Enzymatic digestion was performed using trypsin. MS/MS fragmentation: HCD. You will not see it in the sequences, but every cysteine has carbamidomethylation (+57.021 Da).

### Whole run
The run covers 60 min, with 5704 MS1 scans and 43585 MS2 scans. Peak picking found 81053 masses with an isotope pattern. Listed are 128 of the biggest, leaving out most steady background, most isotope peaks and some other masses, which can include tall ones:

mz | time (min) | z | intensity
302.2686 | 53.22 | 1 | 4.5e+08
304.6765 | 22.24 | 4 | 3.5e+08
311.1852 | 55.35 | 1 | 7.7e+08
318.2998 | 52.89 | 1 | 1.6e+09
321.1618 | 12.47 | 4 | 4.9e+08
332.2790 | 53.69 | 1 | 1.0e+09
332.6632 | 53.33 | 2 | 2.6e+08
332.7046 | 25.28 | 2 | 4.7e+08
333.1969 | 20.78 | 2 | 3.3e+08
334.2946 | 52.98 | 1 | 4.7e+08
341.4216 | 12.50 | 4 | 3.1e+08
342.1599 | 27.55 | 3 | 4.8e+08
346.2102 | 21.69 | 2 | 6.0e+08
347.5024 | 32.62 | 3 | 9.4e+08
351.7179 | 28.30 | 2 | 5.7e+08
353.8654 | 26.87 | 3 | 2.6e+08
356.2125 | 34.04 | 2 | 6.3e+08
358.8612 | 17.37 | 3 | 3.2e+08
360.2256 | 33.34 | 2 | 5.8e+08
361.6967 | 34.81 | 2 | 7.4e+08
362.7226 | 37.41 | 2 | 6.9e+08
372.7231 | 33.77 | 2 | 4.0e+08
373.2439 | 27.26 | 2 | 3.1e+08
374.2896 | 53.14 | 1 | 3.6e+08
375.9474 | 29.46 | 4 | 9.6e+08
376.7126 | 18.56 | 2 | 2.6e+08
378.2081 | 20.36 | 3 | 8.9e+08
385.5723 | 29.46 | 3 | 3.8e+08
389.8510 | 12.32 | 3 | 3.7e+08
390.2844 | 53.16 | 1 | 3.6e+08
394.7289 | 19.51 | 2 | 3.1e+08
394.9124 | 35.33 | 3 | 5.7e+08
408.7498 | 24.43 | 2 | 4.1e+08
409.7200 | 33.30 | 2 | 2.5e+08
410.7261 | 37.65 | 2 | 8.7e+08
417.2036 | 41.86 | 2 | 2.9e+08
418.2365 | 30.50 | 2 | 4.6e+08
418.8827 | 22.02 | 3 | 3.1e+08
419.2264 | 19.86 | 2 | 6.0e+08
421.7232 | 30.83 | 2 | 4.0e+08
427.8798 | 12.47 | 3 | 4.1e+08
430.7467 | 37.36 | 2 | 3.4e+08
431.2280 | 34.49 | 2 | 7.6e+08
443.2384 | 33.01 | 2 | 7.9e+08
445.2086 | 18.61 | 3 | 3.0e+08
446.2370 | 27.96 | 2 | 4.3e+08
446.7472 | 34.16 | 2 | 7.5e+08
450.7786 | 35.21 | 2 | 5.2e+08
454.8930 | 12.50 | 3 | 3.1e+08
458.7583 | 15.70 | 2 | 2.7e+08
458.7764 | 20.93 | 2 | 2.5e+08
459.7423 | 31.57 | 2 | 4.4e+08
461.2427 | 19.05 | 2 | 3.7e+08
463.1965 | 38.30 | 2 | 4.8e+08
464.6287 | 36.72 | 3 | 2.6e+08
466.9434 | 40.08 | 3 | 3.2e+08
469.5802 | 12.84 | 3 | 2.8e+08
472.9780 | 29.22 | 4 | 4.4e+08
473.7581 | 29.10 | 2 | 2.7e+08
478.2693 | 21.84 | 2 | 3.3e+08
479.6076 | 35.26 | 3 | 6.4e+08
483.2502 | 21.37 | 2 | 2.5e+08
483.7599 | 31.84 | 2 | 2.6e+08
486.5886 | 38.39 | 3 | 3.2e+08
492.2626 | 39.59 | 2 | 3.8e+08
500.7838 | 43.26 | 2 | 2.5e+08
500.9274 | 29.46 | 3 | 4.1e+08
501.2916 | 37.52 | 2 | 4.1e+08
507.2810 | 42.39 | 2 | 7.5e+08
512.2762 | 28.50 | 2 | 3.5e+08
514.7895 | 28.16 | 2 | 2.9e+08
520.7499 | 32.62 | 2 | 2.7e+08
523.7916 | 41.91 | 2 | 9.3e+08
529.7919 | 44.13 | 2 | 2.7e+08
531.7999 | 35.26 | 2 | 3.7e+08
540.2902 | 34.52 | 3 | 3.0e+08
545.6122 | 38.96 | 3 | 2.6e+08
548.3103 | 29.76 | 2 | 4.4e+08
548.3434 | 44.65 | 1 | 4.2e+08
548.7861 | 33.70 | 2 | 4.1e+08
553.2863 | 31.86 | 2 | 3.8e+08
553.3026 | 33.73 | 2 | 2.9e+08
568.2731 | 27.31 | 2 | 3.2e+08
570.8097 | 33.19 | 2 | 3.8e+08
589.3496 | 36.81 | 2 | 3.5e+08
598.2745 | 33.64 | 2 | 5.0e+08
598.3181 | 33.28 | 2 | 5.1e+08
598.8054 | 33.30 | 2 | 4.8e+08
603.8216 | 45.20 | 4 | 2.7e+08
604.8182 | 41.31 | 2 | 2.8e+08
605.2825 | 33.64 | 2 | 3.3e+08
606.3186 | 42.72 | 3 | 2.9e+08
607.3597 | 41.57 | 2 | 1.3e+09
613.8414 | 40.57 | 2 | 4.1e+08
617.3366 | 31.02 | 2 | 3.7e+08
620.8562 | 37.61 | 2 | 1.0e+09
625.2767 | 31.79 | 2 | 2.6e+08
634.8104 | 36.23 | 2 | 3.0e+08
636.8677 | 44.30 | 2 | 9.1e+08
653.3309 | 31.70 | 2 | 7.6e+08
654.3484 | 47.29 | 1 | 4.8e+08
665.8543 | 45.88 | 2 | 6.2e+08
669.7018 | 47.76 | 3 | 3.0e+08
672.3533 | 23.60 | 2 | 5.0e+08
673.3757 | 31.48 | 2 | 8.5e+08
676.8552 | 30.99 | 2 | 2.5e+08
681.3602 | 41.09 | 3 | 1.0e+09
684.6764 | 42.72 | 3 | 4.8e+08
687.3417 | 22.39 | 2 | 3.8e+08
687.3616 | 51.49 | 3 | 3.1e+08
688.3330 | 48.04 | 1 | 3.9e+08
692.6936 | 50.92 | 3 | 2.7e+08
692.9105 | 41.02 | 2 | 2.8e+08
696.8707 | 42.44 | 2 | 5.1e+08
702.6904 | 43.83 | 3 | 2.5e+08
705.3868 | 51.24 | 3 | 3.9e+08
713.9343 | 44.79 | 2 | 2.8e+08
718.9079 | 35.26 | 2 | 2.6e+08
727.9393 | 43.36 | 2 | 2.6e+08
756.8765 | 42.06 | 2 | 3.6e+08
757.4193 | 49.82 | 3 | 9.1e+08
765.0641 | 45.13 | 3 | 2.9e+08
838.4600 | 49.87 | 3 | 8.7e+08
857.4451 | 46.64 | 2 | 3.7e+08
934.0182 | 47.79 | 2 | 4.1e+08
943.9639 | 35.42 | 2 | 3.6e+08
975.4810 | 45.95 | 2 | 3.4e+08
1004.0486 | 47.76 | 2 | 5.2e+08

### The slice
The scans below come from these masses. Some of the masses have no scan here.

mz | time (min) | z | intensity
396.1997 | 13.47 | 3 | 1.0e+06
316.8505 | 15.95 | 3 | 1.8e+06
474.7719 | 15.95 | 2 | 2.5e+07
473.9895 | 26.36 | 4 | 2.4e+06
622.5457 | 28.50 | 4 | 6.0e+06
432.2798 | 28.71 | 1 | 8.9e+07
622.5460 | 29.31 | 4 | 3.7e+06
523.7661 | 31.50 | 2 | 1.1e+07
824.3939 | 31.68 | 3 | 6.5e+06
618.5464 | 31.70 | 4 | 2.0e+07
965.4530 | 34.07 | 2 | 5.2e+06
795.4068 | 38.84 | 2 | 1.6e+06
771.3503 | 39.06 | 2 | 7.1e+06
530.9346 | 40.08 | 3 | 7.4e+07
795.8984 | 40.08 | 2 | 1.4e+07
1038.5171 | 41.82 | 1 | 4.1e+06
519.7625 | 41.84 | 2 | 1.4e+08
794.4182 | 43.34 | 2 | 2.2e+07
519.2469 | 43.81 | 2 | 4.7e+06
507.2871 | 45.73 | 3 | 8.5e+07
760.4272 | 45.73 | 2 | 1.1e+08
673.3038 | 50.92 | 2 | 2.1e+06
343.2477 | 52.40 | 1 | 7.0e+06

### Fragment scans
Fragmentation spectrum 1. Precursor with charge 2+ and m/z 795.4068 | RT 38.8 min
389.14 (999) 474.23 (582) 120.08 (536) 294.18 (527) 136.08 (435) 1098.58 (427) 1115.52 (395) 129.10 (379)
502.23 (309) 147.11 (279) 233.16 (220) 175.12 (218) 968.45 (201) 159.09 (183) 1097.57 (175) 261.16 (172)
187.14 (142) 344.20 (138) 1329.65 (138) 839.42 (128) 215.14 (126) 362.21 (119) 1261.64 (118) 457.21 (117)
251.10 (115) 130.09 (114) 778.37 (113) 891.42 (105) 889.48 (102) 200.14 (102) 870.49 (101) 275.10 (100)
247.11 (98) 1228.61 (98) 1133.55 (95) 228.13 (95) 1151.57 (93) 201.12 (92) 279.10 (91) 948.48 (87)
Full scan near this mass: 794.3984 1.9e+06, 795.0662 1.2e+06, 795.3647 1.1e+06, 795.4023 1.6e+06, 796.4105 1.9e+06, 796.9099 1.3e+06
Peak identities:
ion	m/z
immonium F	120.08
y1	175.12
a2	233.16
b2	261.16
b3-H2O	344.20
b3	362.21
y7	839.42
y8	968.45
y9	1115.52
y10	1228.61
y11	1329.65
Possible peptides: {"FLTLFENENGHIR": "99%"}

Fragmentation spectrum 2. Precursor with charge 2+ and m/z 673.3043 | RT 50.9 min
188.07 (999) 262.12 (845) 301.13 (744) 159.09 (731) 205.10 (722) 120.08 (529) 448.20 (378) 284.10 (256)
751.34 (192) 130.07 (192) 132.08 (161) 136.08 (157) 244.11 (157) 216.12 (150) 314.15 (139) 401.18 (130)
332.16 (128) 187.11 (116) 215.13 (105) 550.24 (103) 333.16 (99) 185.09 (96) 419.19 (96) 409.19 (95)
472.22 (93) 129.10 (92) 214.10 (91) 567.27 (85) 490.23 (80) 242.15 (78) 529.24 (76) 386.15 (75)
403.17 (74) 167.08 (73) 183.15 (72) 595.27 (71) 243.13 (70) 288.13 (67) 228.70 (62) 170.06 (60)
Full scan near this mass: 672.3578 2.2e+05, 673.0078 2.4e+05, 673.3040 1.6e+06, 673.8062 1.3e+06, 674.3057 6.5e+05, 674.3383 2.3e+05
Peak identities:
ion	m/z
immonium F	120.08
immonium W	159.09
internal-PS-H2O	167.08
internal-PS	185.09
y1	205.10
y2-H2O	244.11
y2	262.12
b2-NH3	284.10
b2	301.13
internal-FPS-H2O	314.15
internal-FPS	332.16
y3	333.16
internal-NFF	409.19
internal-PSFS	419.19
b3	448.20
internal-PSFSA	490.23
b4	595.27
y7	751.34
Possible peptides: {"WNFFPSFSAGW": "99%"}

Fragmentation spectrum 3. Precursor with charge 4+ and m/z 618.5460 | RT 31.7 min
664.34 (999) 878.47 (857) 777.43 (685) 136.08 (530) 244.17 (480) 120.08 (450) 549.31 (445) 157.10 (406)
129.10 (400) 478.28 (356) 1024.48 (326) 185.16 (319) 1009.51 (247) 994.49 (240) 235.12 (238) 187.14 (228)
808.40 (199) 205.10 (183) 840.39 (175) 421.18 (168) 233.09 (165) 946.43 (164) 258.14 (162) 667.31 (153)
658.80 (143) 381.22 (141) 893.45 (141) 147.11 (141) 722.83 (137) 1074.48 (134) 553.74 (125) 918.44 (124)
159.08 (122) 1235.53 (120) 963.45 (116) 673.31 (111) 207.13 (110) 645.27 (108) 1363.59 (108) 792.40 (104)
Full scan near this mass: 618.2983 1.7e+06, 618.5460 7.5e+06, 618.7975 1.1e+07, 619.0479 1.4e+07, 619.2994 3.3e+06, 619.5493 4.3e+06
Peak identities:
ion	m/z
a2	129.10
immonium Y	136.08
y1	147.11
b2	157.10
internal-GT	159.08
internal-TM-CO	205.10
internal-PH-CO	207.13
internal-TM	233.09
internal-PH	235.12
y2	244.17
b3	258.14
y3	381.22
internal-DAPH	421.18
y4	478.28
y5	549.31
b13-H2O++	658.80
y6	664.34
b14-H2O++	722.83
y7	777.43
y8	878.47
y9	1009.51
Possible peptides: {"VGTMTTVHAYTGDQMTLDAPHPK": "99%"}

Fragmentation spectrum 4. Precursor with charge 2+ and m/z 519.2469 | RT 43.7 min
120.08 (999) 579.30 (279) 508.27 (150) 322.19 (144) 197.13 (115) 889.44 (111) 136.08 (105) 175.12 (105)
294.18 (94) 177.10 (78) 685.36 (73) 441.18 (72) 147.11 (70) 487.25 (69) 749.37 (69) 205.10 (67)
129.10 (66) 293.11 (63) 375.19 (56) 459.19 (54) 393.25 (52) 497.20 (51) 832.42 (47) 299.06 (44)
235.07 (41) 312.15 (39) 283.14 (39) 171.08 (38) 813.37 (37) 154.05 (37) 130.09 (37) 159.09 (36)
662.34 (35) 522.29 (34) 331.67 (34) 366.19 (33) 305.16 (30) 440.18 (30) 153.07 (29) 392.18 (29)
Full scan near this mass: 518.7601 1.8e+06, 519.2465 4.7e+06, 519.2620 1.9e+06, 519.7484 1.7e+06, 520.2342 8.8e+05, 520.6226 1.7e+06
Peak identities:
ion	m/z
immonium F	120.08
immonium W	159.09
y1	175.12
a2	197.13
internal-SM[+15.9949]	235.07
y2-NH3	305.16
b3	312.15
y2	322.19
b4-H2O	441.18
b4	459.19
p-CH4SO++	487.25
y3	508.27
y4	579.30
y5-CH4SO	662.34
y6-CH4SO	749.37
y6	813.37
Possible peptides: {"[-17.0265]-QISM[+15.9949]AWFR": "99%"}

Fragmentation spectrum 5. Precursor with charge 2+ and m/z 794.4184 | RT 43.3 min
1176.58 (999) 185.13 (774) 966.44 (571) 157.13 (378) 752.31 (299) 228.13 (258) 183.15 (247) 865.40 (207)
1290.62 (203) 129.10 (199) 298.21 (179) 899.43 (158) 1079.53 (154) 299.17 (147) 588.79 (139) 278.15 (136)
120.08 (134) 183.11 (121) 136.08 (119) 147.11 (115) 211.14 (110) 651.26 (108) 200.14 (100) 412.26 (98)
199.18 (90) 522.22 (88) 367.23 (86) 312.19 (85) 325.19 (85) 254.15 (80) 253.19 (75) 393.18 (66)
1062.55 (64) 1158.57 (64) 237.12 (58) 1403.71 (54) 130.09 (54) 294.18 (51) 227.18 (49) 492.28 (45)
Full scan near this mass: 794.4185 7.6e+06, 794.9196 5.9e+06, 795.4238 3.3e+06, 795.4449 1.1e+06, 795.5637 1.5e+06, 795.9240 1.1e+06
Peak identities: nothing assigned
Possible peptides: not identified

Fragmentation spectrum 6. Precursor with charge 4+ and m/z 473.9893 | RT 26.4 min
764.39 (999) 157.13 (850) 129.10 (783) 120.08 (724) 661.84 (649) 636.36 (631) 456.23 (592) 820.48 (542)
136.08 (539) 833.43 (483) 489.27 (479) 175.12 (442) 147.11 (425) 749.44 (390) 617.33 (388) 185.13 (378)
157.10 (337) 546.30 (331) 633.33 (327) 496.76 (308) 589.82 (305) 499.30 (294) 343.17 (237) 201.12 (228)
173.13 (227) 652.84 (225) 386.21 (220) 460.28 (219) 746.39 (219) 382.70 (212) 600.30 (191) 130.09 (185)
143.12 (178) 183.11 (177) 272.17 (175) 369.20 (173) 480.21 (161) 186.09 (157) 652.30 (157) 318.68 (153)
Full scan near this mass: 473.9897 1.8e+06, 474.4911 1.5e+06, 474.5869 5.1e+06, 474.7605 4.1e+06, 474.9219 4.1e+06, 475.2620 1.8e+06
Peak identities:
ion	m/z
y1	175.12
y3	369.20
y4	456.23
b9++	496.76
b6	652.30
Possible peptides: {"KVDDGHIININSMSGHR": "90%"}
Probably mixed in: VGSSGDVALHINPR (3+), giving b2 157.10, y2 272.17, y3 386.21, y4 499.30, y5 636.36, y6 749.44, y7 820.48

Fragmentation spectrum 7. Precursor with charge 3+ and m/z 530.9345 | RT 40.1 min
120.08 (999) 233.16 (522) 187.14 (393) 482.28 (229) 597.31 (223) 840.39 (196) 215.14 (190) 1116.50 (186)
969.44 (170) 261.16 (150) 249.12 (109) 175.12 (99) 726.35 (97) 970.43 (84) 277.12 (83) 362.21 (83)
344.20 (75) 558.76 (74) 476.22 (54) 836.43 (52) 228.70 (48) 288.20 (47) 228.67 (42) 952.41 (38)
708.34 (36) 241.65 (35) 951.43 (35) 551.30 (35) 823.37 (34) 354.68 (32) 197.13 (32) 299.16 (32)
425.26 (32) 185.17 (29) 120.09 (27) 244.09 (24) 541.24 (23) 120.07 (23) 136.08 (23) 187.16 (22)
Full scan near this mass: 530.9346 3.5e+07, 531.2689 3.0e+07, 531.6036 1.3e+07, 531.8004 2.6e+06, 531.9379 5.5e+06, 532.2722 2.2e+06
Against scan 1, this peptide measures about 0.98 Da heavier. Recurring here: that scan's b2, b3 and y1. Moved by the same mass: scan 1's y7 to 840.39, y8 to 969.44, y9 to 1116.50.
Peak identities:
ion	m/z
immonium F	120.08
y1	175.12
internal-LT-CO	187.14
internal-LT-H2O	197.13
internal-LT	215.14
a2	233.16
y4++	241.65
internal-EN	244.09
internal-FE-CO	249.12
b2	261.16
internal-FE	277.12
y2	288.20
y5++	299.16
b3-H2O	344.20
y6-H2O++	354.68
b3	362.21
y3	425.26
y8-H2O++	476.22
y4	482.28
y9++	558.76
y5	597.31
y6-H2O	708.34
y6	726.35
y7-NH3	823.37
y7	840.39
y8-H2O	951.43
y8-NH3	952.41
y8	969.44
y9	1116.50
Possible peptides: {"FLTLFENEN[+0.9840]GHIR": "99%"}

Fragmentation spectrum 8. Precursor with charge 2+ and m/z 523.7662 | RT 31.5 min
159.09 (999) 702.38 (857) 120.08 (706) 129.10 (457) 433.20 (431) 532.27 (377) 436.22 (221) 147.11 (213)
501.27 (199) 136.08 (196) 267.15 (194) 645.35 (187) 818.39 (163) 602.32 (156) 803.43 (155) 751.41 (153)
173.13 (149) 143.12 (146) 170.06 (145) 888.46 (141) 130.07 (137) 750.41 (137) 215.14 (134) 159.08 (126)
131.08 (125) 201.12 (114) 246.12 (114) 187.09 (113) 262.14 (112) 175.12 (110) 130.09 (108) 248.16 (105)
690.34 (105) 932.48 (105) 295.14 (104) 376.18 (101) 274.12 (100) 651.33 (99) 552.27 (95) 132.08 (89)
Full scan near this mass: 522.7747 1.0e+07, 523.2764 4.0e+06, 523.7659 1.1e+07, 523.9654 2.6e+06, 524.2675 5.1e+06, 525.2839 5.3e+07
Peak identities:
ion	m/z
y1-H2O	129.10
y1-NH3	130.09
a2	131.08
y1	147.11
b2	159.08
immonium W	159.09
internal-SW-CO	246.12
y2	262.14
internal-SW	274.12
y3	376.18
y4	433.20
y8-NH3++	436.22
y5	532.27
y6	645.35
y7	702.38
y8	888.46
Possible peptides: {"ASWGLVGNDK": "99%"}

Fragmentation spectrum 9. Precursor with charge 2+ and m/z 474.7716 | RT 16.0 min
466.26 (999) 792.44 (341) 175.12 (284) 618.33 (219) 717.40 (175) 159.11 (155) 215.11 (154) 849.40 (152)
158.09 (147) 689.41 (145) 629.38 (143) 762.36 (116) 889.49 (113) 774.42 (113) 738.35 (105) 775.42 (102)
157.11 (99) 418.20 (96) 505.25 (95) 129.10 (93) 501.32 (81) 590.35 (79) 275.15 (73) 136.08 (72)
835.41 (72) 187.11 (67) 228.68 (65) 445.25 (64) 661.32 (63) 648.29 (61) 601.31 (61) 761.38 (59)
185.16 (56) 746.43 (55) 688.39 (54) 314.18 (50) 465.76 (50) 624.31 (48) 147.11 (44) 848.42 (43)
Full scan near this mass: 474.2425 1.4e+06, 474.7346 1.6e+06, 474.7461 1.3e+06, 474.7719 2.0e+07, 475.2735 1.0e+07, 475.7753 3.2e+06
Peak identities:
ion	m/z
immonium Y	136.08
y1-H2O	157.11
y1-NH3	158.09
y1	175.12
y2-NH3	215.11
y3-NH3	314.18
p-H2O++	465.76
p-NH3++	466.26
y5	501.32
b4	505.25
b5-NH3	601.31
b5	618.33
y6	629.38
a6	689.41
b6	717.40
a7	746.43
b7	774.42
y7-NH3	775.42
y7	792.44
Possible peptides: {"RYQGLVGR": "99%"}

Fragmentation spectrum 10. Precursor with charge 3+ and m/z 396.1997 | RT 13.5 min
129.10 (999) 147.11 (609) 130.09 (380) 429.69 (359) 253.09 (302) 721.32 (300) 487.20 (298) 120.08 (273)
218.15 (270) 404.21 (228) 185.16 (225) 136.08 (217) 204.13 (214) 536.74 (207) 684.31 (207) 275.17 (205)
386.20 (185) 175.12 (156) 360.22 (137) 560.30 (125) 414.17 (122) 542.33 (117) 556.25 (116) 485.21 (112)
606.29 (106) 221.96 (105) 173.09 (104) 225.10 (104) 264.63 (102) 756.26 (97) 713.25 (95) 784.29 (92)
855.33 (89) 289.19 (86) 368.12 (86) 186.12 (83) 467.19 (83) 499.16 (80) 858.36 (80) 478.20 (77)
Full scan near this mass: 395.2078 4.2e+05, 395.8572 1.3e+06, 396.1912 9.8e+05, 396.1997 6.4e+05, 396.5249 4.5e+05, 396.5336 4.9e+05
Peak identities:
ion	m/z
immonium F	120.08
y1-H2O	129.10
y1-NH3	130.09
y1	147.11
y2-H2O	186.12
y2	204.13
y3	275.17
y4-H2O	386.20
y4	404.21
b3	414.17
b4	485.21
b5	556.25
y6	560.30
b7	684.31
Possible peptides: {"FEHAAAGVEAGK": "99%"}

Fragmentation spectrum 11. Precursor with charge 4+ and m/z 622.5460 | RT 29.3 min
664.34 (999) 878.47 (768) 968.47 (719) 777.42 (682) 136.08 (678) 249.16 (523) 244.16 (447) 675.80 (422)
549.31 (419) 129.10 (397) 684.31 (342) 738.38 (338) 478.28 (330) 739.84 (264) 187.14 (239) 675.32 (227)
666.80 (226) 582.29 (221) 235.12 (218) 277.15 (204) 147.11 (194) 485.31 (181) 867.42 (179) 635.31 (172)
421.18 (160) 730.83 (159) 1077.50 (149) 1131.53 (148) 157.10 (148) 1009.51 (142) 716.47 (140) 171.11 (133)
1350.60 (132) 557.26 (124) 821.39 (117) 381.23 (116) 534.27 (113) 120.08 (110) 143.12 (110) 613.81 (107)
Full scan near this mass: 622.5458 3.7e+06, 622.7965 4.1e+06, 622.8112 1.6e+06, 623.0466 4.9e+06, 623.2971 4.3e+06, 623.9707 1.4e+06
Relative to scan 3, the neutral mass is about 16.00 Da heavier. Shared peaks include that scan's y2, y3, y4, y5, y6, y7, y8 and y9.
Peak identities:
ion	m/z
a2	129.10
immonium Y	136.08
y1	147.11
b2	157.10
internal-PH	235.12
y2	244.16
y3	381.23
internal-DAPH	421.18
y4	478.28
y5	549.31
y6	664.34
b13-H2O++	666.80
b13++	675.80
b14-H2O++	730.83
b14++	739.84
y7	777.42
y8	878.47
y9	1009.51
b10	1077.50
b13	1350.60
Possible peptides: {"VGTM[+15.9949]TTVHAYTGDQMTLDAPHPK": "99%"}

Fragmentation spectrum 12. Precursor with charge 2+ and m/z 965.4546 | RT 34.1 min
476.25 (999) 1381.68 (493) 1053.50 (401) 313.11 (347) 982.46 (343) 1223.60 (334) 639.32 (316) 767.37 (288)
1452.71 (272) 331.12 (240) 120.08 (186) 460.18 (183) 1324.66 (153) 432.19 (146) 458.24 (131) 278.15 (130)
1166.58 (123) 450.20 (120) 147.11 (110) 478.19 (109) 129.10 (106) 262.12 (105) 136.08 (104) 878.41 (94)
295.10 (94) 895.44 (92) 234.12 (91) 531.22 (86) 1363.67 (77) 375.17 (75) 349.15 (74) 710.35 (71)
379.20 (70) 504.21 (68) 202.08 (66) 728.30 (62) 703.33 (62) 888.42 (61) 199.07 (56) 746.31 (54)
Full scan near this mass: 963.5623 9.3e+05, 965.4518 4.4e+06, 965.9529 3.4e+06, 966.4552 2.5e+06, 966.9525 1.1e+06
Peak identities:
ion	m/z
immonium F	120.08
y1-H2O	129.10
immonium Y	136.08
y1	147.11
b2-H2O	199.07
internal-SN	202.08
internal-NF-CO	234.12
internal-NF	262.12
y2	278.15
b3-H2O	313.11
b3	331.12
internal-SNF	349.15
y3	379.20
a4	450.20
y4-H2O	458.24
b4-H2O	460.18
y4	476.25
b4	478.19
b5-H2O	531.22
y5	639.32
y6	710.35
b8-H2O	746.31
y7	767.37
y8-NH3	878.41
y8	895.44
y9	982.46
y10	1053.50
y11	1166.58
y12	1223.60
y13	1324.66
y14-H2O	1363.67
y14	1381.68
y15	1452.71
Possible peptides: {"ESNFAGTGLASQGAYPTMK": "99%"}

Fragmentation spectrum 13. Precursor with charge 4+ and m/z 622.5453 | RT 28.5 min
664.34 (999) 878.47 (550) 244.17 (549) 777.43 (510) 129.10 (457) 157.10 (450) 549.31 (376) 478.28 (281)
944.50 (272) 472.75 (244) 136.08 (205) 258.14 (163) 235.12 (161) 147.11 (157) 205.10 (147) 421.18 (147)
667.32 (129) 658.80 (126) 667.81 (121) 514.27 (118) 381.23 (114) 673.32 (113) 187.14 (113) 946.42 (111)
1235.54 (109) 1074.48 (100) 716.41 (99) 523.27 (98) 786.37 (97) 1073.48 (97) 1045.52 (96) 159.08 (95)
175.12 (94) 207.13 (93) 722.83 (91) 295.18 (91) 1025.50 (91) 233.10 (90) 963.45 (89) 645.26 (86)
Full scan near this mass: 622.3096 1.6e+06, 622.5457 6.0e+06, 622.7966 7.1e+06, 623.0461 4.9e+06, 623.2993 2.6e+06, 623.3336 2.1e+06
Same precursor as scan 11. A modification may sit on another residue here, which would move the fragments between the two sites. The peaks in common include that scan's y1, y2, y3, y4, y5, y6, y7 and y8.
Peak identities:
ion	m/z
a2	129.10
immonium Y	136.08
y1	147.11
b2	157.10
internal-GT	159.08
internal-TM-CO	205.10
internal-PH-CO	207.13
internal-TM	233.10
internal-PH	235.12
y2	244.17
b3	258.14
y3	381.23
internal-DAPH	421.18
y4	478.28
y5	549.31
b13-H2O++	658.80
y6	664.34
b13++	667.81
b14-H2O++	722.83
y7	777.43
y14-H2O++	786.37
y8	878.47
y9	1025.50
Possible peptides: {"VGTMTTVHAYTGDQM[+15.9949]TLDAPHPK": "90%", "VGTM[+15.9949]TTVHAYTGDQMTLDAPHPK": "10%"}

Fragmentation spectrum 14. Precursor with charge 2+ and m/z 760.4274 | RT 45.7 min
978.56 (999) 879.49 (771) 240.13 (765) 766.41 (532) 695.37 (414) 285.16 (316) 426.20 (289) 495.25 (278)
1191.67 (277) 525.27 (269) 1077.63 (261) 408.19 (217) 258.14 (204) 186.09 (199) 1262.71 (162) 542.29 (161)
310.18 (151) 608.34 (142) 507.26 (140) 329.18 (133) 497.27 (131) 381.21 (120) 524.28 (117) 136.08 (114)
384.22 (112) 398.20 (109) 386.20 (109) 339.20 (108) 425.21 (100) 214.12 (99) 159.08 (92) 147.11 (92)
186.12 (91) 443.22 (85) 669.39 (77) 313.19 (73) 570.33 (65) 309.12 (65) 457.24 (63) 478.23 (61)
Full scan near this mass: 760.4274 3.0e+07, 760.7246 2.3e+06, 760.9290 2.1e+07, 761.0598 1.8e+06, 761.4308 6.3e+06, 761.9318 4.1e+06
Peak identities:
ion	m/z
immonium Y	136.08
y1	147.11
b2	159.08
internal-AN	186.09
internal-NV-CO	186.12
internal-NV	214.12
b3-H2O	240.13
b3	258.14
internal-VAN	285.16
y2	310.18
internal-NVV	313.19
b4	329.18
y3	381.21
internal-VANV	384.22
internal-TVAN	386.20
b5-H2O	425.21
b5-NH3	426.20
b5	443.22
y4-NH3	478.23
y4	495.25
b6-H2O	524.28
b6-NH3	525.27
b6	542.29
y5	608.34
y6	695.37
y7	766.41
y8	879.49
y9	978.56
y10	1077.63
y11	1191.67
y12	1262.71
Possible peptides: {"GTVANVVLASLNAYK": "99%"}

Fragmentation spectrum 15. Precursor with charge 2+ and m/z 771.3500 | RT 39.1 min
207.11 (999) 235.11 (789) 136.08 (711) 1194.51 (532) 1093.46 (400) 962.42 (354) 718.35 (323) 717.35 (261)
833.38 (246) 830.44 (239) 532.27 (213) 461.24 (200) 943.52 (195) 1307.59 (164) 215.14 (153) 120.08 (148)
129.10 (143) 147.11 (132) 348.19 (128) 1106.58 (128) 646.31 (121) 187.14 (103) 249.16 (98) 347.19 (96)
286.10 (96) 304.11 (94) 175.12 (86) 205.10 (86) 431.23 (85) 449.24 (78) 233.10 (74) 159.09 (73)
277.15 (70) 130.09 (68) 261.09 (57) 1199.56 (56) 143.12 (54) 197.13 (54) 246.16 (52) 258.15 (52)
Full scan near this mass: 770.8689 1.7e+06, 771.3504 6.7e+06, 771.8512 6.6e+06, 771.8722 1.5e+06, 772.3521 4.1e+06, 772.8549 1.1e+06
Peak identities:
ion	m/z
y1-H2O	129.10
y1-NH3	130.09
immonium Y	136.08
y1	147.11
immonium W	159.09
internal-LT-CO	187.14
internal-LT-H2O	197.13
internal-TM-CO	205.10
a2	207.11
internal-LT	215.14
internal-TM	233.10
b2	235.11
internal-YL-CO	249.16
y2-H2O	258.15
internal-ME	261.09
internal-YL	277.15
y3	347.19
b3	348.19
b4-H2O	431.23
b4	449.24
y4	461.24
y5	532.27
y6	718.35
y7	833.38
y8	962.42
y9	1093.46
y10	1194.51
y11	1307.59
Possible peptides: {"AYLTMEDWANAEK": "99%"}

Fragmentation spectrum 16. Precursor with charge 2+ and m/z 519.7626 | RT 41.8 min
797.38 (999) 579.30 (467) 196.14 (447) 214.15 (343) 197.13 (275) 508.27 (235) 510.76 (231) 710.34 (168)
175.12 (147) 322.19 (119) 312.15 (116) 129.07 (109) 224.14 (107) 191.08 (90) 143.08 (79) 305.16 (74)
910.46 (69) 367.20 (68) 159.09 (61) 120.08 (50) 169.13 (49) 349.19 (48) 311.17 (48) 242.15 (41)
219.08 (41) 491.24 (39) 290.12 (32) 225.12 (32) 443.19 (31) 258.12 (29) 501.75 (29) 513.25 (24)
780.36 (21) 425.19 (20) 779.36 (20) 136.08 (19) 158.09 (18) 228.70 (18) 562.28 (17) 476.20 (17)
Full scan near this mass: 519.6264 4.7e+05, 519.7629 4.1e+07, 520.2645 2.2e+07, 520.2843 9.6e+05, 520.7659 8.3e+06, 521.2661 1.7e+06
Compared with scan 4, the neutral mass is about 1.03 Da heavier. The peaks in common include that scan's y1, y2, y3 and y4.
Peak identities:
ion	m/z
immonium F	120.08
y1-NH3	158.09
immonium W	159.09
y1	175.12
internal-SM-CO	191.08
a2	214.15
internal-SM	219.08
b2-H2O	224.14
b2-NH3	225.12
b2	242.15
internal-AW	258.12
internal-SMA	290.12
y2-NH3	305.16
b3-H2O	311.17
b3-NH3	312.15
y2	322.19
b4-NH3	443.19
internal-SMAW	476.20
y3-NH3	491.24
y3	508.27
p-H2O++	510.76
b5-H2O	513.25
y4-NH3	562.28
y4	579.30
y5	710.34
y6-H2O	779.36
y6-NH3	780.36
y6	797.38
y7	910.46
Possible peptides: {"QISMAWFR": "99%"}

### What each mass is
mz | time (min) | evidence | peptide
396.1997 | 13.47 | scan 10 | FEHAAAGVEAGK
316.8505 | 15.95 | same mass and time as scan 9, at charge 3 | RYQGLVGR
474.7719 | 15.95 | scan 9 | RYQGLVGR
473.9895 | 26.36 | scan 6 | KVDDGHIININSMSGHR
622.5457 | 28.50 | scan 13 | VGTMTTVHAYTGDQM[+15.9949]TLDAPHPK (site uncertain)
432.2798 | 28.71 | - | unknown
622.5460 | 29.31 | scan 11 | VGTM[+15.9949]TTVHAYTGDQMTLDAPHPK
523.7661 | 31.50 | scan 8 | ASWGLVGNDK
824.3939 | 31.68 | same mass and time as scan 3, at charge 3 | VGTMTTVHAYTGDQMTLDAPHPK
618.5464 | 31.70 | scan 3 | VGTMTTVHAYTGDQMTLDAPHPK
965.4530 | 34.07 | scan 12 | ESNFAGTGLASQGAYPTMK
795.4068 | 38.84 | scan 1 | FLTLFENENGHIR
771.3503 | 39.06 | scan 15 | AYLTMEDWANAEK
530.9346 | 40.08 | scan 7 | FLTLFENEN[+0.9840]GHIR
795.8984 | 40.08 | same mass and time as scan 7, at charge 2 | FLTLFENEN[+0.9840]GHIR
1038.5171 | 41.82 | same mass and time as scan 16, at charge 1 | QISMAWFR
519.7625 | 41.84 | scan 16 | QISMAWFR
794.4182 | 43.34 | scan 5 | unknown
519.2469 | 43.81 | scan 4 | [-17.0265]-QISM[+15.9949]AWFR
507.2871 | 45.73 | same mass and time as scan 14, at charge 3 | GTVANVVLASLNAYK
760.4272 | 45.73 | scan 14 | GTVANVVLASLNAYK
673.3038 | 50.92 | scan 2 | WNFFPSFSAGW
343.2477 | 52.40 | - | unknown